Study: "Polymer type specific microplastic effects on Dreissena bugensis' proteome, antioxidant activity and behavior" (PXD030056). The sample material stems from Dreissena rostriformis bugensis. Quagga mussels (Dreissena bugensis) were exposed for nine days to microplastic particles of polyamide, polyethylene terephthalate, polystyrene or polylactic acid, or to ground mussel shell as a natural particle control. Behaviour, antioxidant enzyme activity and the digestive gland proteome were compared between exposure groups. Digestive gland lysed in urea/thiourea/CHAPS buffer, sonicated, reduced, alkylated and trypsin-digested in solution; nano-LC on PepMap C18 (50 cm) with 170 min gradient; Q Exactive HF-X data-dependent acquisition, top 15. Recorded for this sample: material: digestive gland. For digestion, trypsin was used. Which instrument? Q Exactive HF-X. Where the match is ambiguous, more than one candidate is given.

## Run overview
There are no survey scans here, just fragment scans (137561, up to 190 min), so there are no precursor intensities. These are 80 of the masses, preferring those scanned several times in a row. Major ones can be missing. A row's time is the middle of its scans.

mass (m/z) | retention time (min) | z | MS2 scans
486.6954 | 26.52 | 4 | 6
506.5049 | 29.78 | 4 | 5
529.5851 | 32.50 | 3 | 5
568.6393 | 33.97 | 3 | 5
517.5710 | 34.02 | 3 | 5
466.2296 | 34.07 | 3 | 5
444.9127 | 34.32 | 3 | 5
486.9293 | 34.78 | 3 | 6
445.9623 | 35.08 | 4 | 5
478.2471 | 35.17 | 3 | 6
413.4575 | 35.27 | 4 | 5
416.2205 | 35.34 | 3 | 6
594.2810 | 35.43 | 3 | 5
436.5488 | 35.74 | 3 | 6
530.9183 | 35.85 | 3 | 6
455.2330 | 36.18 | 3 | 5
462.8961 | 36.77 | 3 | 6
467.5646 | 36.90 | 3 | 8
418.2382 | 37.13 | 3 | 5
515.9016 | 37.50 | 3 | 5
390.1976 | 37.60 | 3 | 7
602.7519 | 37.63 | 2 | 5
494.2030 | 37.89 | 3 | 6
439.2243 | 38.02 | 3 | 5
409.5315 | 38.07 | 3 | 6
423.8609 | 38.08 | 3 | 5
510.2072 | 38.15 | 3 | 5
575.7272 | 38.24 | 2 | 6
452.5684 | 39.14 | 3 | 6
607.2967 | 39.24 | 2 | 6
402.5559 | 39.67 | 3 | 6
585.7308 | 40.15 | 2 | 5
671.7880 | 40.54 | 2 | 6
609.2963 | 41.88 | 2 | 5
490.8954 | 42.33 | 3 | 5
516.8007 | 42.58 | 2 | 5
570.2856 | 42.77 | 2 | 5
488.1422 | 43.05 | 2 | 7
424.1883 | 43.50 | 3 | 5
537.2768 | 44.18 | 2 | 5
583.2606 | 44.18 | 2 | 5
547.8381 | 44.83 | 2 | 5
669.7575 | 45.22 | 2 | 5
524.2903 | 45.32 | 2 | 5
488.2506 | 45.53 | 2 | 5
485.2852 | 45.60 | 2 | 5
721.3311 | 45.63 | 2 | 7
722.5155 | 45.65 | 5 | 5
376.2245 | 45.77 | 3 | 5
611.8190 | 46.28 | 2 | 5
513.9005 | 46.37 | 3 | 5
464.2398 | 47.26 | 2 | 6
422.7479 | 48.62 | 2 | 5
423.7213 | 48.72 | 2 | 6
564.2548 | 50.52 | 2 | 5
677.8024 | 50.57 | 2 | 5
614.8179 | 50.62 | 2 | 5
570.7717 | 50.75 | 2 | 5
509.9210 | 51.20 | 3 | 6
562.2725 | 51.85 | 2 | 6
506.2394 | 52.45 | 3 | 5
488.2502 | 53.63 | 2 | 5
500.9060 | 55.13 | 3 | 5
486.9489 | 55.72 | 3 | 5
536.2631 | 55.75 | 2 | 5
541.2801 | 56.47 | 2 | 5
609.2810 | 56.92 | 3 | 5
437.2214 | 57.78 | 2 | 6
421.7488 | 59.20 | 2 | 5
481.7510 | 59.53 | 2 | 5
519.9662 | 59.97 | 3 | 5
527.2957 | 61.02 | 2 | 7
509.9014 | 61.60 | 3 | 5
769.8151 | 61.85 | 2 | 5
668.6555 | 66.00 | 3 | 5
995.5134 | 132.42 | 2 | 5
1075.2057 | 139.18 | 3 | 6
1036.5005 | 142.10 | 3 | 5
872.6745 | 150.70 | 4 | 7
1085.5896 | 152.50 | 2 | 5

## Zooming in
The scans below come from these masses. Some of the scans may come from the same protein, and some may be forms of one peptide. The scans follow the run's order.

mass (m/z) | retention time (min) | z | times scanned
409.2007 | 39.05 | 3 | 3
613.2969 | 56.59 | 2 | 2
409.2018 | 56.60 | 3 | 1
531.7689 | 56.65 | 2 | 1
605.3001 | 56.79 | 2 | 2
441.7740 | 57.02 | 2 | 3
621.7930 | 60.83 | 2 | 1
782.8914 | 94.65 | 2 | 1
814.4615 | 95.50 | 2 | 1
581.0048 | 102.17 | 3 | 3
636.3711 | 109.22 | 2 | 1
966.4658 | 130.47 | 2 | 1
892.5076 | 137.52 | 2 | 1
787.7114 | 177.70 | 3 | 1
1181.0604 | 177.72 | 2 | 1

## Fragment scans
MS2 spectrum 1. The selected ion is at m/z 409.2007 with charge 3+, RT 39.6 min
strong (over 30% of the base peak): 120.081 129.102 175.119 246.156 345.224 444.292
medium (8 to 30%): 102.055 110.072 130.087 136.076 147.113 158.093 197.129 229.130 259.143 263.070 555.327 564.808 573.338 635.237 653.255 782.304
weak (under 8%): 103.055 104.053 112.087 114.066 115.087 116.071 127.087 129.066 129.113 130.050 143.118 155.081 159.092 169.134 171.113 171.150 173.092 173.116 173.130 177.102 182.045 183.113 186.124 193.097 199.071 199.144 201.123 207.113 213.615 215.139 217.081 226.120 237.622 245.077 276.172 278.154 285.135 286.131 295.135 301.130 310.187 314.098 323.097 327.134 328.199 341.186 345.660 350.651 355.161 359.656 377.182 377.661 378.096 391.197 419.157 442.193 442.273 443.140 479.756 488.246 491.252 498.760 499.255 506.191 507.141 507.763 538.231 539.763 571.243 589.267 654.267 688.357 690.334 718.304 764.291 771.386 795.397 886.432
First choice: FKDM(+15.99)DEVVAR
Estimated confidence: 99%
Source protein: Aldehyde dehydrogenase (DPMN_143499, A0A9D4GH85, Dreissena polymorpha)
Ions assigned: 175.119 (y1), 246.156 (y2), 345.224 (y3), 173.116 (y3^2), 444.292 (y4), 573.338 (y5), 688.357 (y6), 539.763 (y9^2), 276.172 (b2), 391.197 (b3), 538.231 (b4), 653.255 (b5), 327.134 (b5^2), 782.304 (b6), 158.093 (y1-NH3), 229.130 (y2-NH3), 328.199 (y3-NH3), 555.327 (y5-H2O), 886.432 (y8-CH4SO), 507.763 (y9-CH4SO^2), 259.143 (b2-NH3), 718.304 (b6-CH4SO), 764.291 (b6-H2O), 143.118 (internal VA-CO), 171.113 (internal VA), 171.150 (internal VV-CO), 199.144 (internal VV), 217.081 (internal DE-CO), 245.077 (internal DE), 263.070 (internal DM(+15.99)), 378.096 (internal DM(+15.99)D), 506.191 (internal KDM(+15.99)D), 507.141 (internal DM(+15.99)DE), 102.055 (E immonium), 104.053 (M immonium), 112.087 (R-NH3 immonium), 120.081 (F immonium), 129.113 (R immonium)

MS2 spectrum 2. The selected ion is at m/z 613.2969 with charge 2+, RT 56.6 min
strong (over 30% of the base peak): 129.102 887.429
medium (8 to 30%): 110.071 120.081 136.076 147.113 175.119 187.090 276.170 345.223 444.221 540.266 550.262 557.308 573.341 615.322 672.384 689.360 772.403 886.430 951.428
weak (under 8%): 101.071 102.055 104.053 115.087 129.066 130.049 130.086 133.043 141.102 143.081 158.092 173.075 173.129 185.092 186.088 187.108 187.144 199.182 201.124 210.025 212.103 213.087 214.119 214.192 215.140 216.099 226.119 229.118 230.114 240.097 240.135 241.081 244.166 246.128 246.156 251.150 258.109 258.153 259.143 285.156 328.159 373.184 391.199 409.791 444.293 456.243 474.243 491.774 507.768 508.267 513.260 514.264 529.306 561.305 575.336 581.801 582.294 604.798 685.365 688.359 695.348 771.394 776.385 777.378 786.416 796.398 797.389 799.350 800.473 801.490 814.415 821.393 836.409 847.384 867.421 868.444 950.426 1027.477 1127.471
The same neutral mass as scan 1, in a different charge state, but 17 min later. Recurring here: that scan's b2, b3, y1, y2, y3, y4, y5 and y6.
First choice: FKDM(+15.99)DEVVAR
Estimated confidence: 99%
Source protein: Aldehyde dehydrogenase (DPMN_143499, A0A9D4GH85, Dreissena polymorpha)
Ions assigned: 175.119 (y1), 246.156 (y2), 345.223 (y3), 444.293 (y4), 573.341 (y5), 688.359 (y6), 950.426 (y8), 276.170 (b2), 391.199 (b3), 158.092 (y1-NH3), 886.430 (y8-CH4SO), 259.143 (b2-NH3), 373.184 (b3-H2O), 102.055 (E immonium), 104.053 (M immonium), 120.081 (F immonium)

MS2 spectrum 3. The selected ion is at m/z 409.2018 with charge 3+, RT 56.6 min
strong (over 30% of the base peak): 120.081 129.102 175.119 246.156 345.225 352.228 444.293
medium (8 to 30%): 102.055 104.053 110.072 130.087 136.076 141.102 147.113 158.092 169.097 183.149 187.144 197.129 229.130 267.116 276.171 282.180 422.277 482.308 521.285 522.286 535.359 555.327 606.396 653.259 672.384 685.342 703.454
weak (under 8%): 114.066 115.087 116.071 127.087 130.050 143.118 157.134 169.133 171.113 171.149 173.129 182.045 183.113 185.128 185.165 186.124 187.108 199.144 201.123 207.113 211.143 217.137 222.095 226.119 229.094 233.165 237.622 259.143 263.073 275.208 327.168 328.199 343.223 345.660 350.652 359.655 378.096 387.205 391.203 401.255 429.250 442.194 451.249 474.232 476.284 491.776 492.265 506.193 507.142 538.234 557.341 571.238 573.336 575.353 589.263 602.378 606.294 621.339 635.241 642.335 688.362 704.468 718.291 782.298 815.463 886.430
Same precursor as scan 1, but 17 min later. Recurring here: scan 1's b5, b6, y1, y2, y3, y4, y5 and y6.
First choice: FKDM(+15.99)DEVVAR
Estimated confidence: 98%
Source protein: Aldehyde dehydrogenase (DPMN_143499, A0A9D4GH85, Dreissena polymorpha)
Ions assigned: 175.119 (y1), 246.156 (y2), 345.225 (y3), 444.293 (y4), 573.336 (y5), 688.362 (y6), 276.171 (b2), 538.234 (b4), 653.259 (b5), 782.298 (b6), 158.092 (y1-NH3), 229.130 (y2-NH3), 328.199 (y3-NH3), 555.327 (y5-H2O), 886.430 (y8-CH4SO), 259.143 (b2-NH3), 474.232 (b4-CH4SO), 589.263 (b5-CH4SO), 143.118 (internal VA-CO), 171.113 (internal VA), 171.149 (internal VV-CO), 199.144 (internal VV), 378.096 (internal DM(+15.99)D), 506.193 (internal KDM(+15.99)D), 507.142 (internal DM(+15.99)DE), 102.055 (E immonium), 104.053 (M immonium), 120.081 (F immonium)

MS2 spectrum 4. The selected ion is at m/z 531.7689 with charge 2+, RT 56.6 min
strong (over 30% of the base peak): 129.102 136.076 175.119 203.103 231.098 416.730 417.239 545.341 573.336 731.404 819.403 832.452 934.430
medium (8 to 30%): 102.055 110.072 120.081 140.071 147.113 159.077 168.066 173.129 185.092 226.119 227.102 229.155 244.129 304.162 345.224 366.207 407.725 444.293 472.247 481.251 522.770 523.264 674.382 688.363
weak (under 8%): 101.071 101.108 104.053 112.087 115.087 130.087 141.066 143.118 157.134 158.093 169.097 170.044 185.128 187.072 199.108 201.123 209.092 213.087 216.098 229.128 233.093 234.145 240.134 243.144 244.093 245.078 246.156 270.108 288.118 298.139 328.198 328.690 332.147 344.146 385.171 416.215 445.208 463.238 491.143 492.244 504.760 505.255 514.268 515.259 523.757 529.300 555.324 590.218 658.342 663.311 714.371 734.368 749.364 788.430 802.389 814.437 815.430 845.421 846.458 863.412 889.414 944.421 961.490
Compared with scan 2, the neutral mass is about 163.06 Da lighter. Shared peaks include scan 2's y1, y2, y3, y4, y5 and y6.
First choice: KDMDEVVAR
Estimated confidence: 99%
Source protein: Aldehyde dehydrogenase (DPMN_143499, A0A9D4GH85, Dreissena polymorpha)
Ions assigned: 175.119 (y1), 246.156 (y2), 345.224 (y3), 444.293 (y4), 573.336 (y5), 688.363 (y6), 819.403 (y7), 934.430 (y8), 244.129 (b2), 158.093 (y1-NH3), 229.128 (y2-NH3), 328.198 (y3-NH3), 555.324 (y5-H2O), 226.119 (b2-H2O), 227.102 (b2-NH3), 101.108 (a1), 344.146 (internal DEV), 491.143 (internal DMDE), 102.055 (E immonium), 104.053 (M immonium), 112.087 (R-NH3 immonium)

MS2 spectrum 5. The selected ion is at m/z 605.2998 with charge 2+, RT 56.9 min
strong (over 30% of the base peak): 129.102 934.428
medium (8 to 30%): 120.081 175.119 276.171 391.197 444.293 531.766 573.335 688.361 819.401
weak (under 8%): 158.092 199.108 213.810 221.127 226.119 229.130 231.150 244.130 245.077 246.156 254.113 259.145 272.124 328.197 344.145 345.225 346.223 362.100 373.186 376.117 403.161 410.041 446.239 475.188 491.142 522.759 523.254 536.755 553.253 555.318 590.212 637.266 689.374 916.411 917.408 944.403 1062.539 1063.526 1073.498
Compared with scan 2, the neutral mass is about 15.99 Da lighter. Recurring here: that scan's b2, b3, y1, y2, y3, y4, y5 and y6. Moved by the same mass: scan 2's y8 to 934.428.
First choice: FKDMDEVVAR
Estimated confidence: 99%
Source protein: Aldehyde dehydrogenase (DPMN_143499, A0A9D4GH85, Dreissena polymorpha)
Ions assigned: 175.119 (y1), 246.156 (y2), 345.225 (y3), 444.293 (y4), 573.335 (y5), 688.361 (y6), 819.401 (y7), 934.428 (y8), 531.766 (y9^2), 276.171 (b2), 391.197 (b3), 637.266 (b5), 158.092 (y1-NH3), 229.130 (y2-NH3), 328.197 (y3-NH3), 916.411 (y8-H2O), 917.408 (y8-NH3), 522.759 (y9-H2O^2), 523.254 (y9-NH3^2), 259.145 (b2-NH3), 373.186 (b3-H2O), 244.130 (internal KD), 245.077 (internal DE), 344.145 (internal DEV), 362.100 (internal DMD), 376.117 (internal MDE), 475.188 (internal MDEV), 491.142 (internal DMDE), 120.081 (F immonium)

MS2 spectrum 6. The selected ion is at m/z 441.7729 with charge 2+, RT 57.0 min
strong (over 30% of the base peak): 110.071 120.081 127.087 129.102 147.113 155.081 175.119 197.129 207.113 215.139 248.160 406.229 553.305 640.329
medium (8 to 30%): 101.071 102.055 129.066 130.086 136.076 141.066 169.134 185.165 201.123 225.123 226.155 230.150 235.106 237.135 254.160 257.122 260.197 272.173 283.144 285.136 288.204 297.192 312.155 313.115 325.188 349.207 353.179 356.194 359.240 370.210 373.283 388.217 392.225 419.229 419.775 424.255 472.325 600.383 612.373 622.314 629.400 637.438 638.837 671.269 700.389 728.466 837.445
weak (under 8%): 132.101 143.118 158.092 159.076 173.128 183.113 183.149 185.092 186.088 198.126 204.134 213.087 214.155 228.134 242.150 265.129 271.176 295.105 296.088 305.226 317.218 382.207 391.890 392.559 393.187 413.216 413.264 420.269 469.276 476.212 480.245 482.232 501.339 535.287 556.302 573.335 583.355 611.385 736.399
First choice: GPVQQIIK
Estimated confidence: 99%
Source protein: Aldehyde dehydrogenase (DPMN_143499, A0A9D4GH85, Dreissena polymorpha)
Ions assigned: 147.113 (y1), 260.197 (y2), 373.283 (y3), 501.339 (y4), 629.400 (y5), 728.466 (y6), 413.264 (y7^2), 155.081 (b2), 382.207 (b4), 129.102 (y1-H2O), 130.086 (y1-NH3), 612.373 (y5-NH3), 127.087 (a2), 226.155 (a3), 101.071 (Q immonium)

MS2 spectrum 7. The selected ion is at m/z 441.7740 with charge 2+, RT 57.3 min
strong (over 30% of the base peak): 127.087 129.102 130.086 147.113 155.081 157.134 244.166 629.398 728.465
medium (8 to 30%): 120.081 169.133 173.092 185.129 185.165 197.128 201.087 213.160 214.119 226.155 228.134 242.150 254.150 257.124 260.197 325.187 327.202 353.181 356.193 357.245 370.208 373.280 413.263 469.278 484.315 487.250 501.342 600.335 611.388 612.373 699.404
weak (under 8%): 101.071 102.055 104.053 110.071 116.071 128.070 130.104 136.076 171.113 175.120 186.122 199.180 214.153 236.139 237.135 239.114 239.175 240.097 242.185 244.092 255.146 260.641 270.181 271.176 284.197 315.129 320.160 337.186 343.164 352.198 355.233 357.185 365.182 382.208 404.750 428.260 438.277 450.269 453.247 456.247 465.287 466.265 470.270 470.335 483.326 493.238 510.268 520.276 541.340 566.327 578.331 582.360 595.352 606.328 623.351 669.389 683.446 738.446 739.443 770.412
Same precursor as scan 6 and at about the same time. Shared peaks include scan 6's b4, y1, y2, y3, y4, y5, y6 and y7^2.
First choice: GPVQQIIK
Estimated confidence: 99%
Source protein: Aldehyde dehydrogenase (DPMN_143499, A0A9D4GH85, Dreissena polymorpha)
Ions assigned: 147.113 (y1), 260.197 (y2), 373.280 (y3), 501.342 (y4), 629.398 (y5), 728.465 (y6), 413.263 (y7^2), 155.081 (b2), 254.150 (b3), 382.208 (b4), 510.268 (b5), 623.351 (b6), 129.102 (y1-H2O), 130.086 (y1-NH3), 242.185 (y2-H2O), 483.326 (y4-H2O), 484.315 (y4-NH3), 612.373 (y5-NH3), 404.750 (y7-NH3^2), 236.139 (b3-H2O), 365.182 (b4-NH3), 493.238 (b5-NH3), 606.328 (b6-NH3), 127.087 (a2), 226.155 (a3), 595.352 (a6), 169.133 (internal PV-CO), 197.128 (internal PV), 214.153 (internal QI-CO), 228.134 (internal VQ), 242.150 (internal QI), 257.124 (internal QQ), 325.187 (internal PVQ), 355.233 (internal QII), 356.193 (internal VQQ), 370.208 (internal QQI), 453.247 (internal PVQQ), 469.278 (internal VQQI), 566.327 (internal PVQQI), 101.071 (Q immonium), 130.104 (y1-H2O M+1)

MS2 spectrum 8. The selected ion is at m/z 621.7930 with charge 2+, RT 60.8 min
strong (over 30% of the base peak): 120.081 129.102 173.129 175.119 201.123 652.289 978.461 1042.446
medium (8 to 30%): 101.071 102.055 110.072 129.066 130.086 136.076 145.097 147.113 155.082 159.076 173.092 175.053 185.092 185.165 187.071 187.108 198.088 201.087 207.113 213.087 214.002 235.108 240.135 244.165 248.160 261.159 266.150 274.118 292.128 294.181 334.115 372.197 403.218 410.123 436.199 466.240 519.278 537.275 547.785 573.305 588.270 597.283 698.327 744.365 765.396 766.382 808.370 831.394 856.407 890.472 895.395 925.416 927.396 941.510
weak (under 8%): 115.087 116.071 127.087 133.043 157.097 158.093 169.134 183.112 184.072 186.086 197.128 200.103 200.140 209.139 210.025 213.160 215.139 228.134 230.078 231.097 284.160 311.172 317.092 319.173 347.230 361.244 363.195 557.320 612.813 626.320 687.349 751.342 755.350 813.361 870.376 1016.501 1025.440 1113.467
First choice: TVFSGVTDNM(+15.99)R
Estimated confidence: 99%
Source protein: Aldehyde dehydrogenase (DPMN_143499, A0A9D4GH85, Dreissena polymorpha)
Ions assigned: 175.119 (y1), 436.199 (y3), 751.342 (y6), 808.370 (y7), 895.395 (y8), 201.123 (b2), 158.093 (y1-NH3), 372.197 (y3-CH4SO), 687.349 (y6-CH4SO), 744.365 (y7-CH4SO), 831.394 (y8-CH4SO), 978.461 (y9-CH4SO), 1025.440 (y9-NH3), 183.112 (b2-H2O), 573.305 (b6-H2O), 173.129 (a2), 274.118 (internal FSG-H2O), 292.128 (internal FSG), 120.081 (F immonium)

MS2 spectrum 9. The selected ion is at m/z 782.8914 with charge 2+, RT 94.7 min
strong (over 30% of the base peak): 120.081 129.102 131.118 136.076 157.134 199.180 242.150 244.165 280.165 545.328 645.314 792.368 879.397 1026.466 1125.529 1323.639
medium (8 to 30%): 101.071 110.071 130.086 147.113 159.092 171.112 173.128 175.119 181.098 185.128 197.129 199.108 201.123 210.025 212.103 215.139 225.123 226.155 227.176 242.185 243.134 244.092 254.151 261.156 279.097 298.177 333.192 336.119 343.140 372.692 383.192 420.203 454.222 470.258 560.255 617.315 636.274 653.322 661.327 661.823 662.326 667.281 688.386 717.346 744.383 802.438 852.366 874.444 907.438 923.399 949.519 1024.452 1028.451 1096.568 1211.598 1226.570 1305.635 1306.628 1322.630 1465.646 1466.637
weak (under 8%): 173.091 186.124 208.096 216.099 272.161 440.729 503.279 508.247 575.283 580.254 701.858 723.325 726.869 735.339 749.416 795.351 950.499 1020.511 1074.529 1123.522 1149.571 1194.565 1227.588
First choice: IQPTVFSGVTDNMR
Estimated confidence: 99%
Source protein: Aldehyde dehydrogenase (DPMN_143499, A0A9D4GH85, Dreissena polymorpha)
Ions assigned: 175.119 (y1), 420.203 (y3), 636.274 (y5), 735.339 (y6), 792.368 (y7), 879.397 (y8), 1026.466 (y9), 1125.529 (y10), 1226.570 (y11), 1323.639 (y12), 662.326 (y12^2), 242.150 (b2), 717.346 (y6-H2O), 1305.635 (y12-H2O), 1306.628 (y12-NH3), 653.322 (y12-H2O^2), 225.123 (b2-NH3), 280.165 (internal PTV-H2O), 298.177 (internal PTV), 101.071 (Q immonium), 120.081 (F immonium)

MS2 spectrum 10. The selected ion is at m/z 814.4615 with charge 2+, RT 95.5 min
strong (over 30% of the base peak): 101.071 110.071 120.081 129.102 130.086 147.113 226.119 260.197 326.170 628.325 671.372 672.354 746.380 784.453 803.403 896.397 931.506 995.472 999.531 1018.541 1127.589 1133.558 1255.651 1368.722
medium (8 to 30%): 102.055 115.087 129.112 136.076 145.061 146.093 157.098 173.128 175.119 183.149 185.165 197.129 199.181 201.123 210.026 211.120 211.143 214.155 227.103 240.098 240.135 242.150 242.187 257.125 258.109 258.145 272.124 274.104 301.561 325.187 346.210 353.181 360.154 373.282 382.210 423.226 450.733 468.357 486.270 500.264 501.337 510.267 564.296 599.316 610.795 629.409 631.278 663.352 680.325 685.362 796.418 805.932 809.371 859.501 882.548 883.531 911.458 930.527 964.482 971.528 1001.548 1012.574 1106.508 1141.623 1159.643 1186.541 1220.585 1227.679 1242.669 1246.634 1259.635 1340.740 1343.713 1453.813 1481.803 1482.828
Compared with scan 7, the neutral mass is about 745.38 Da heavier. Shared peaks include scan 7's y1, y2, y3, y4 and y5. Moved by the same mass: that scan's b3 to 999.531 (b9 here), b4 to 1127.589 (b10 here), b5 to 1255.651 (b11 here), b6 to 1368.722 (b12 here).
First choice: AREEIFGPVQQIIK
Estimated confidence: 99%
Source protein: Aldehyde dehydrogenase (DPMN_143499, A0A9D4GH85, Dreissena polymorpha)
Ions assigned: 147.113 (y1), 260.197 (y2), 373.282 (y3), 501.337 (y4), 629.409 (y5), 882.548 (y8), 599.316 (b5), 746.380 (b6), 803.403 (b7), 450.733 (b8^2), 999.531 (b9), 500.264 (b9^2), 1127.589 (b10), 564.296 (b10^2), 1255.651 (b11), 628.325 (b11^2), 1368.722 (b12), 1481.803 (b13), 129.102 (y1-H2O), 130.086 (y1-NH3), 242.187 (y2-H2O), 1012.574 (y9-NH3), 211.120 (b2-NH3), 971.528 (a9), 1340.740 (a12), 1453.813 (a13), 325.187 (internal PVQ), 382.210 (internal GPVQ), 101.071 (Q immonium), 102.055 (E immonium), 120.081 (F immonium), 129.112 (R immonium)

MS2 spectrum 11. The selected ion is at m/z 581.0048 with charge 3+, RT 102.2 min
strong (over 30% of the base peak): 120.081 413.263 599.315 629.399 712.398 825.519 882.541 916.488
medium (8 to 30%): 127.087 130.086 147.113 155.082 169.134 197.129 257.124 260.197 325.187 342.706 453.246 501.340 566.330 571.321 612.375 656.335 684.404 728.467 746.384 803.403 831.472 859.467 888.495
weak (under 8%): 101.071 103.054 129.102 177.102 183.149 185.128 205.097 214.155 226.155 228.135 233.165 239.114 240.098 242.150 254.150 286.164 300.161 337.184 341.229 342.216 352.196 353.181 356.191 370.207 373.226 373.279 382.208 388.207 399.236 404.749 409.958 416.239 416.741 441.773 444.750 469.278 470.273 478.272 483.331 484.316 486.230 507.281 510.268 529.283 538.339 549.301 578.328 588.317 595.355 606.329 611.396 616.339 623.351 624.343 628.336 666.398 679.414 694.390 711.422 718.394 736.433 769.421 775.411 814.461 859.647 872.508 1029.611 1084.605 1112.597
Compared with scan 10, this peptide measures about 113.08 Da heavier. Shared peaks include scan 10's y1, y2, y3, y4, y5 and y8. Moved by the same mass: that scan's b5 to 712.398 (b6 here), b6 to 859.467 (b7 here), b7 to 916.488 (b8 here).
First choice: IAREEIFGPVQQIIK
Estimated confidence: 99%
Source protein: Aldehyde dehydrogenase (DPMN_143499, A0A9D4GH85, Dreissena polymorpha)
Ions assigned: 147.113 (y1), 260.197 (y2), 373.279 (y3), 501.340 (y4), 629.399 (y5), 728.467 (y6), 825.519 (y7), 413.263 (y7^2), 882.541 (y8), 441.773 (y8^2), 1029.611 (y9), 814.461 (y14^2), 185.128 (b2), 341.229 (b3), 470.273 (b4), 599.315 (b5), 300.161 (b5^2), 712.398 (b6), 859.467 (b7), 916.488 (b8), 129.102 (y1-H2O), 130.086 (y1-NH3), 483.331 (y4-H2O), 484.316 (y4-NH3), 612.375 (y5-NH3), 404.749 (y7-NH3^2), 453.246 (b4-NH3), 694.390 (b6-H2O), 571.321 (a5), 684.404 (a6), 831.472 (a7), 888.495 (a8), 127.087 (internal GP-CO), 155.082 (internal GP), 169.134 (internal PV-CO), 177.102 (internal FG-CO), 197.129 (internal PV), 205.097 (internal FG), 214.155 (internal QI-CO), 228.135 (internal VQ), 242.150 (internal QI), 254.150 (internal GPV), 257.124 (internal QQ), 325.187 (internal PVQ), 356.191 (internal VQQ), 370.207 (internal QQI), 382.208 (internal GPVQ), 469.278 (internal VQQI), 486.230 (internal AREE), 566.330 (internal PVQQI), 679.414 (internal PVQQII), 101.071 (Q immonium), 120.081 (F immonium)

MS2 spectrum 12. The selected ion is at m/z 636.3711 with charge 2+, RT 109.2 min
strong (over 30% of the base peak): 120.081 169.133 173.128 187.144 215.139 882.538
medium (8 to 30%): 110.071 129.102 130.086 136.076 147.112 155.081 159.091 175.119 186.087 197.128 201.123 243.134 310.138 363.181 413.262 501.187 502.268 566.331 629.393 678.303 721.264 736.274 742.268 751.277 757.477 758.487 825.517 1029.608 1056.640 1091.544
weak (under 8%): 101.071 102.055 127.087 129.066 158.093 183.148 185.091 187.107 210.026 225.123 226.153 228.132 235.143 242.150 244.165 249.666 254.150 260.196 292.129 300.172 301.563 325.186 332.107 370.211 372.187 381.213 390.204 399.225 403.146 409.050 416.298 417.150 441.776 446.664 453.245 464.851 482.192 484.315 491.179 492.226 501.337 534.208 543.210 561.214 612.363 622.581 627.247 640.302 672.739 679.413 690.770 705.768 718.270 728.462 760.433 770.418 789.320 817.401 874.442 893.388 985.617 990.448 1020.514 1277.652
Compared with scan 10, the neutral mass is about 356.18 Da lighter. Recurring here: that scan's y1, y2, y4 and y8. Moved by the same mass: scan 10's b5 to 243.134 (b2 here), b6 to 390.204 (b3 here).
First choice: EIFGPVQQIIK
Estimated confidence: 99%
Source protein: Aldehyde dehydrogenase (DPMN_143499, A0A9D4GH85, Dreissena polymorpha)
Ions assigned: 147.112 (y1), 260.196 (y2), 501.337 (y4), 629.393 (y5), 728.462 (y6), 825.517 (y7), 413.262 (y7^2), 882.538 (y8), 441.776 (y8^2), 1029.608 (y9), 243.134 (b2), 390.204 (b3), 129.102 (y1-H2O), 130.086 (y1-NH3), 484.315 (y4-NH3), 612.363 (y5-NH3), 225.123 (b2-H2O), 372.187 (b3-H2O), 102.055 (a1), 215.139 (a2), 254.150 (internal GPV), 325.186 (internal PVQ), 453.245 (internal PVQQ), 566.331 (internal PVQQI), 679.413 (internal PVQQII), 101.071 (Q immonium), 120.081 (F immonium)

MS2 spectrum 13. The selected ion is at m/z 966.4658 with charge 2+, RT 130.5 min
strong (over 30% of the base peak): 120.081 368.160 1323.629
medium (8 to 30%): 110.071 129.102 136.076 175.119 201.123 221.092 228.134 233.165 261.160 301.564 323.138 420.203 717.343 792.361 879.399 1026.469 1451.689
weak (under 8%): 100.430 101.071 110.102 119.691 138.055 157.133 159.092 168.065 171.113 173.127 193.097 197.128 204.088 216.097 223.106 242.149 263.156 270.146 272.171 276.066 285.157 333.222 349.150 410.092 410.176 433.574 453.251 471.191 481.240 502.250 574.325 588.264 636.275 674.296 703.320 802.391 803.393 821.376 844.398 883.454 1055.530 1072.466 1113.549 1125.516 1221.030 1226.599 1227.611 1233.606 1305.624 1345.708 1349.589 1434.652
Relative to scan 9, this peptide measures about 367.15 Da heavier. The peaks in common include scan 9's y1, y3, y5, y7, y8, y9, y10 and y12.
First choice: GYFIQPTVFSGVTDNMR
Estimated confidence: 99%
Source protein: Aldehyde dehydrogenase (DPMN_143499, A0A9D4GH85, Dreissena polymorpha)
Ions assigned: 175.119 (y1), 420.203 (y3), 636.275 (y5), 792.361 (y7), 879.399 (y8), 1026.469 (y9), 1125.516 (y10), 1226.599 (y11), 1323.629 (y12), 1451.689 (y13), 221.092 (b2), 368.160 (b3), 481.240 (b4), 717.343 (y6-H2O), 1305.624 (y12-H2O), 1434.652 (y13-NH3), 193.097 (a2), 453.251 (a4), 173.127 (internal TV-CO), 201.123 (internal TV), 233.165 (internal FI-CO), 242.149 (internal IQ), 261.160 (internal FI), 101.071 (Q immonium), 120.081 (F immonium), 136.076 (Y immonium), 1227.611 (y11 M+1)

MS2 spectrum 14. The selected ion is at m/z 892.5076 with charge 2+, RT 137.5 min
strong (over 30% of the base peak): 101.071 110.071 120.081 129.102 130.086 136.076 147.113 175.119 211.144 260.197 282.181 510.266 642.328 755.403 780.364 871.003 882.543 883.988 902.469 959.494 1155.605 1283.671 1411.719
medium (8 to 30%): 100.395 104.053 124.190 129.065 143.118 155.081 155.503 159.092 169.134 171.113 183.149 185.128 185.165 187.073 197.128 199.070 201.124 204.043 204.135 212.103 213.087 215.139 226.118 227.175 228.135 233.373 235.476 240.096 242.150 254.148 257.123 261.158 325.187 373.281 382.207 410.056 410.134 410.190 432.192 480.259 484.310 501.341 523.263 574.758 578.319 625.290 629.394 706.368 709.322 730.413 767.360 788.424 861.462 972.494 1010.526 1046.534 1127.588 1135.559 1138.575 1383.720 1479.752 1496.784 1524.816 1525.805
Against scan 11, the neutral mass is about 43.01 Da heavier. Recurring here: that scan's y1, y2, y3, y4, y5 and y8. Moved by the same mass: that scan's b2 to 228.135, b5 to 642.328, b6 to 755.403, b7 to 902.469, b8 to 959.494.
First choice: (+43.01)-IAREEIFGPVQQIIK
Estimated confidence: 70%
Source protein: Aldehyde dehydrogenase (DPMN_143499, A0A9D4GH85, Dreissena polymorpha), if the peptide is right
Ions assigned: 147.113 (y1), 260.197 (y2), 373.281 (y3), 501.341 (y4), 629.394 (y5), 882.543 (y8), 228.135 (b2), 642.328 (b5), 755.403 (b6), 902.469 (b7), 959.494 (b8), 480.259 (b8^2), 1155.605 (b10), 578.319 (b10^2), 1283.671 (b11), 1411.719 (b12), 706.368 (b12^2), 1524.816 (b13), 130.086 (y1-NH3), 484.310 (y4-NH3), 625.290 (b5-NH3), 1138.575 (b10-NH3), 129.102 (a1), 883.988 (parent-NH3^2), 155.081 (internal GP), 169.134 (internal PV-CO), 197.128 (internal PV), 227.175 (internal II), 242.150 (internal QI), 254.148 (internal GPV), 257.123 (internal QQ), 261.158 (internal IF), 325.187 (internal PVQ), 382.207 (internal GPVQ), 101.071 (Q immonium), 120.081 (F immonium)

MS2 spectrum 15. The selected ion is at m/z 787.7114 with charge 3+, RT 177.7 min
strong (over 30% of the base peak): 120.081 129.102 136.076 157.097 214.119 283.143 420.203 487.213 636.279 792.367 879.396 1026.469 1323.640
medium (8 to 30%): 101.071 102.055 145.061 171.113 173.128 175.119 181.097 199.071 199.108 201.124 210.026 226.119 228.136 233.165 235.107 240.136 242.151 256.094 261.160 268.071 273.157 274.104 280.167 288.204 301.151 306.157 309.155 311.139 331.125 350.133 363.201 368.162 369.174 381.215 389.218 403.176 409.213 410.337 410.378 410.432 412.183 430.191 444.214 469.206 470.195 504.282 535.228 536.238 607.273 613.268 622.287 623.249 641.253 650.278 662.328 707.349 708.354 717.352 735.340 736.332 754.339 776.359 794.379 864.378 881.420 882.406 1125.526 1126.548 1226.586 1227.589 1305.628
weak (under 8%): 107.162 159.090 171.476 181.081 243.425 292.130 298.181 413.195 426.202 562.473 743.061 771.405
Against scan 13, the neutral mass is about 429.20 Da heavier. The peaks in common include scan 13's y3, y5, y7, y8, y9, y10, y11 and y12. Shifted by that mass: scan 13's b2 to 650.278 (b6 here).
First choice: (+43.01)-LGSEGYFIQPTVFSGVTDNMR
Estimated confidence: 90%
Source protein: Aldehyde dehydrogenase (DPMN_143499, A0A9D4GH85, Dreissena polymorpha)
Ions assigned: 175.119 (y1), 306.157 (y2), 420.203 (y3), 535.228 (y4), 636.279 (y5), 735.340 (y6), 792.367 (y7), 879.396 (y8), 1026.469 (y9), 1125.526 (y10), 1226.586 (y11), 1323.640 (y12), 662.328 (y12^2), 157.097 (b1), 214.119 (b2), 301.151 (b3), 430.191 (b4), 487.213 (b5), 650.278 (b6), 403.176 (y3-NH3), 1305.628 (y12-H2O), 717.352 (y13-H2O^2), 283.143 (b3-H2O), 412.183 (b4-H2O), 469.206 (b5-H2O), 129.102 (a1), 273.157 (a3), 622.287 (a6), 145.061 (internal GS), 171.113 (internal PT-CO), 173.128 (internal TV-CO), 181.097 (internal PT-H2O), 199.108 (internal PT), 201.124 (internal TV), 226.119 (internal QP), 233.165 (internal FI-CO), 235.107 (internal FS), 242.151 (internal IQ), 256.094 (internal GSE-H2O), 261.160 (internal FI), 274.104 (internal GSE), 292.130 (internal FSG), 311.139 (internal YF), 331.125 (internal TDN), 350.133 (internal EGY), 368.162 (internal GYF), 389.218 (internal FIQ), 101.071 (Q immonium), 102.055 (E immonium), 120.081 (F immonium), 136.076 (Y immonium), 1227.589 (y11 M+1)

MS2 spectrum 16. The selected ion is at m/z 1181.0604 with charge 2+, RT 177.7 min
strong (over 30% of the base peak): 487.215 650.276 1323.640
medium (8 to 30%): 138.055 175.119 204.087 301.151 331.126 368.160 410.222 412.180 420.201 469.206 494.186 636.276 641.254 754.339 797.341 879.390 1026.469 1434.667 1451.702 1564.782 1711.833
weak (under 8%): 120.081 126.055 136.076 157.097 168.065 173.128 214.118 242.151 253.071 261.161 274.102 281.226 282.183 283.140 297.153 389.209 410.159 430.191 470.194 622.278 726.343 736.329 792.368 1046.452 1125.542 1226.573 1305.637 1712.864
The same neutral mass as scan 15, in a different charge state and at about the same time. Recurring here: scan 15's y3, y5, y7, y8, y9, y10, y11 and y12.
First choice: (+43.01)-LGSEGYFIQPTVFSGVTDNMR
Estimated confidence: 90%
Source protein: Aldehyde dehydrogenase (DPMN_143499, A0A9D4GH85, Dreissena polymorpha)
Ions assigned: 175.119 (y1), 420.201 (y3), 636.276 (y5), 792.368 (y7), 879.390 (y8), 1026.469 (y9), 1125.542 (y10), 1226.573 (y11), 1323.640 (y12), 1451.702 (y13), 726.343 (y13^2), 1564.782 (y14), 1711.833 (y15), 157.097 (b1), 214.118 (b2), 301.151 (b3), 430.191 (b4), 487.215 (b5), 650.276 (b6), 797.341 (b7), 1305.637 (y12-H2O), 1434.667 (y13-NH3), 283.140 (b3-H2O), 412.180 (b4-H2O), 469.206 (b5-H2O), 622.278 (a6), 242.151 (internal IQ), 261.161 (internal FI), 274.102 (internal GSE), 331.126 (internal TDN), 368.160 (internal GYF), 120.081 (F immonium), 136.076 (Y immonium)

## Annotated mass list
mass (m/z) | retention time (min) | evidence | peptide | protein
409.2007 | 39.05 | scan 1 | FKDM(+15.99)DEVVAR | Aldehyde dehydrogenase (A0A9D4GH85)
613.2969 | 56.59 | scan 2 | FKDM(+15.99)DEVVAR | Aldehyde dehydrogenase (A0A9D4GH85)
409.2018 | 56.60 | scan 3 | FKDM(+15.99)DEVVAR | Aldehyde dehydrogenase (A0A9D4GH85)
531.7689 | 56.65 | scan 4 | KDMDEVVAR | Aldehyde dehydrogenase (A0A9D4GH85)
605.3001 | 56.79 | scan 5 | FKDMDEVVAR | Aldehyde dehydrogenase (A0A9D4GH85)
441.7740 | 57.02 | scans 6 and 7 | GPVQQIIK | Aldehyde dehydrogenase (A0A9D4GH85)
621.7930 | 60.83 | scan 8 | TVFSGVTDNM(+15.99)R | Aldehyde dehydrogenase (A0A9D4GH85)
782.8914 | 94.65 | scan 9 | IQPTVFSGVTDNMR | Aldehyde dehydrogenase (A0A9D4GH85)
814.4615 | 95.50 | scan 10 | AREEIFGPVQQIIK | Aldehyde dehydrogenase (A0A9D4GH85)
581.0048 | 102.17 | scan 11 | IAREEIFGPVQQIIK | Aldehyde dehydrogenase (A0A9D4GH85)
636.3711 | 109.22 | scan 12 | EIFGPVQQIIK | Aldehyde dehydrogenase (A0A9D4GH85)
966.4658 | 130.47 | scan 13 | GYFIQPTVFSGVTDNMR | Aldehyde dehydrogenase (A0A9D4GH85)
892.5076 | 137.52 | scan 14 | (+43.01)-IAREEIFGPVQQIIK (uncertain) | Aldehyde dehydrogenase (A0A9D4GH85), if the peptide is right
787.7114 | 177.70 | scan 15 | (+43.01)-LGSEGYFIQPTVFSGVTDNMR | Aldehyde dehydrogenase (A0A9D4GH85)
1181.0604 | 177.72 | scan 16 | (+43.01)-LGSEGYFIQPTVFSGVTDNMR | Aldehyde dehydrogenase (A0A9D4GH85)

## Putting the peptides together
- Scans 1, 2, 3, 4, 5, 6, 7, 8, 9, 10, 11, 12, 13, 15 and 16: 10 peptides of Aldehyde dehydrogenase (DPMN_143499, A0A9D4GH85, Dreissena polymorpha). These scans cover residues 370-415 of its 495 residues. Scan 14 may belong here too.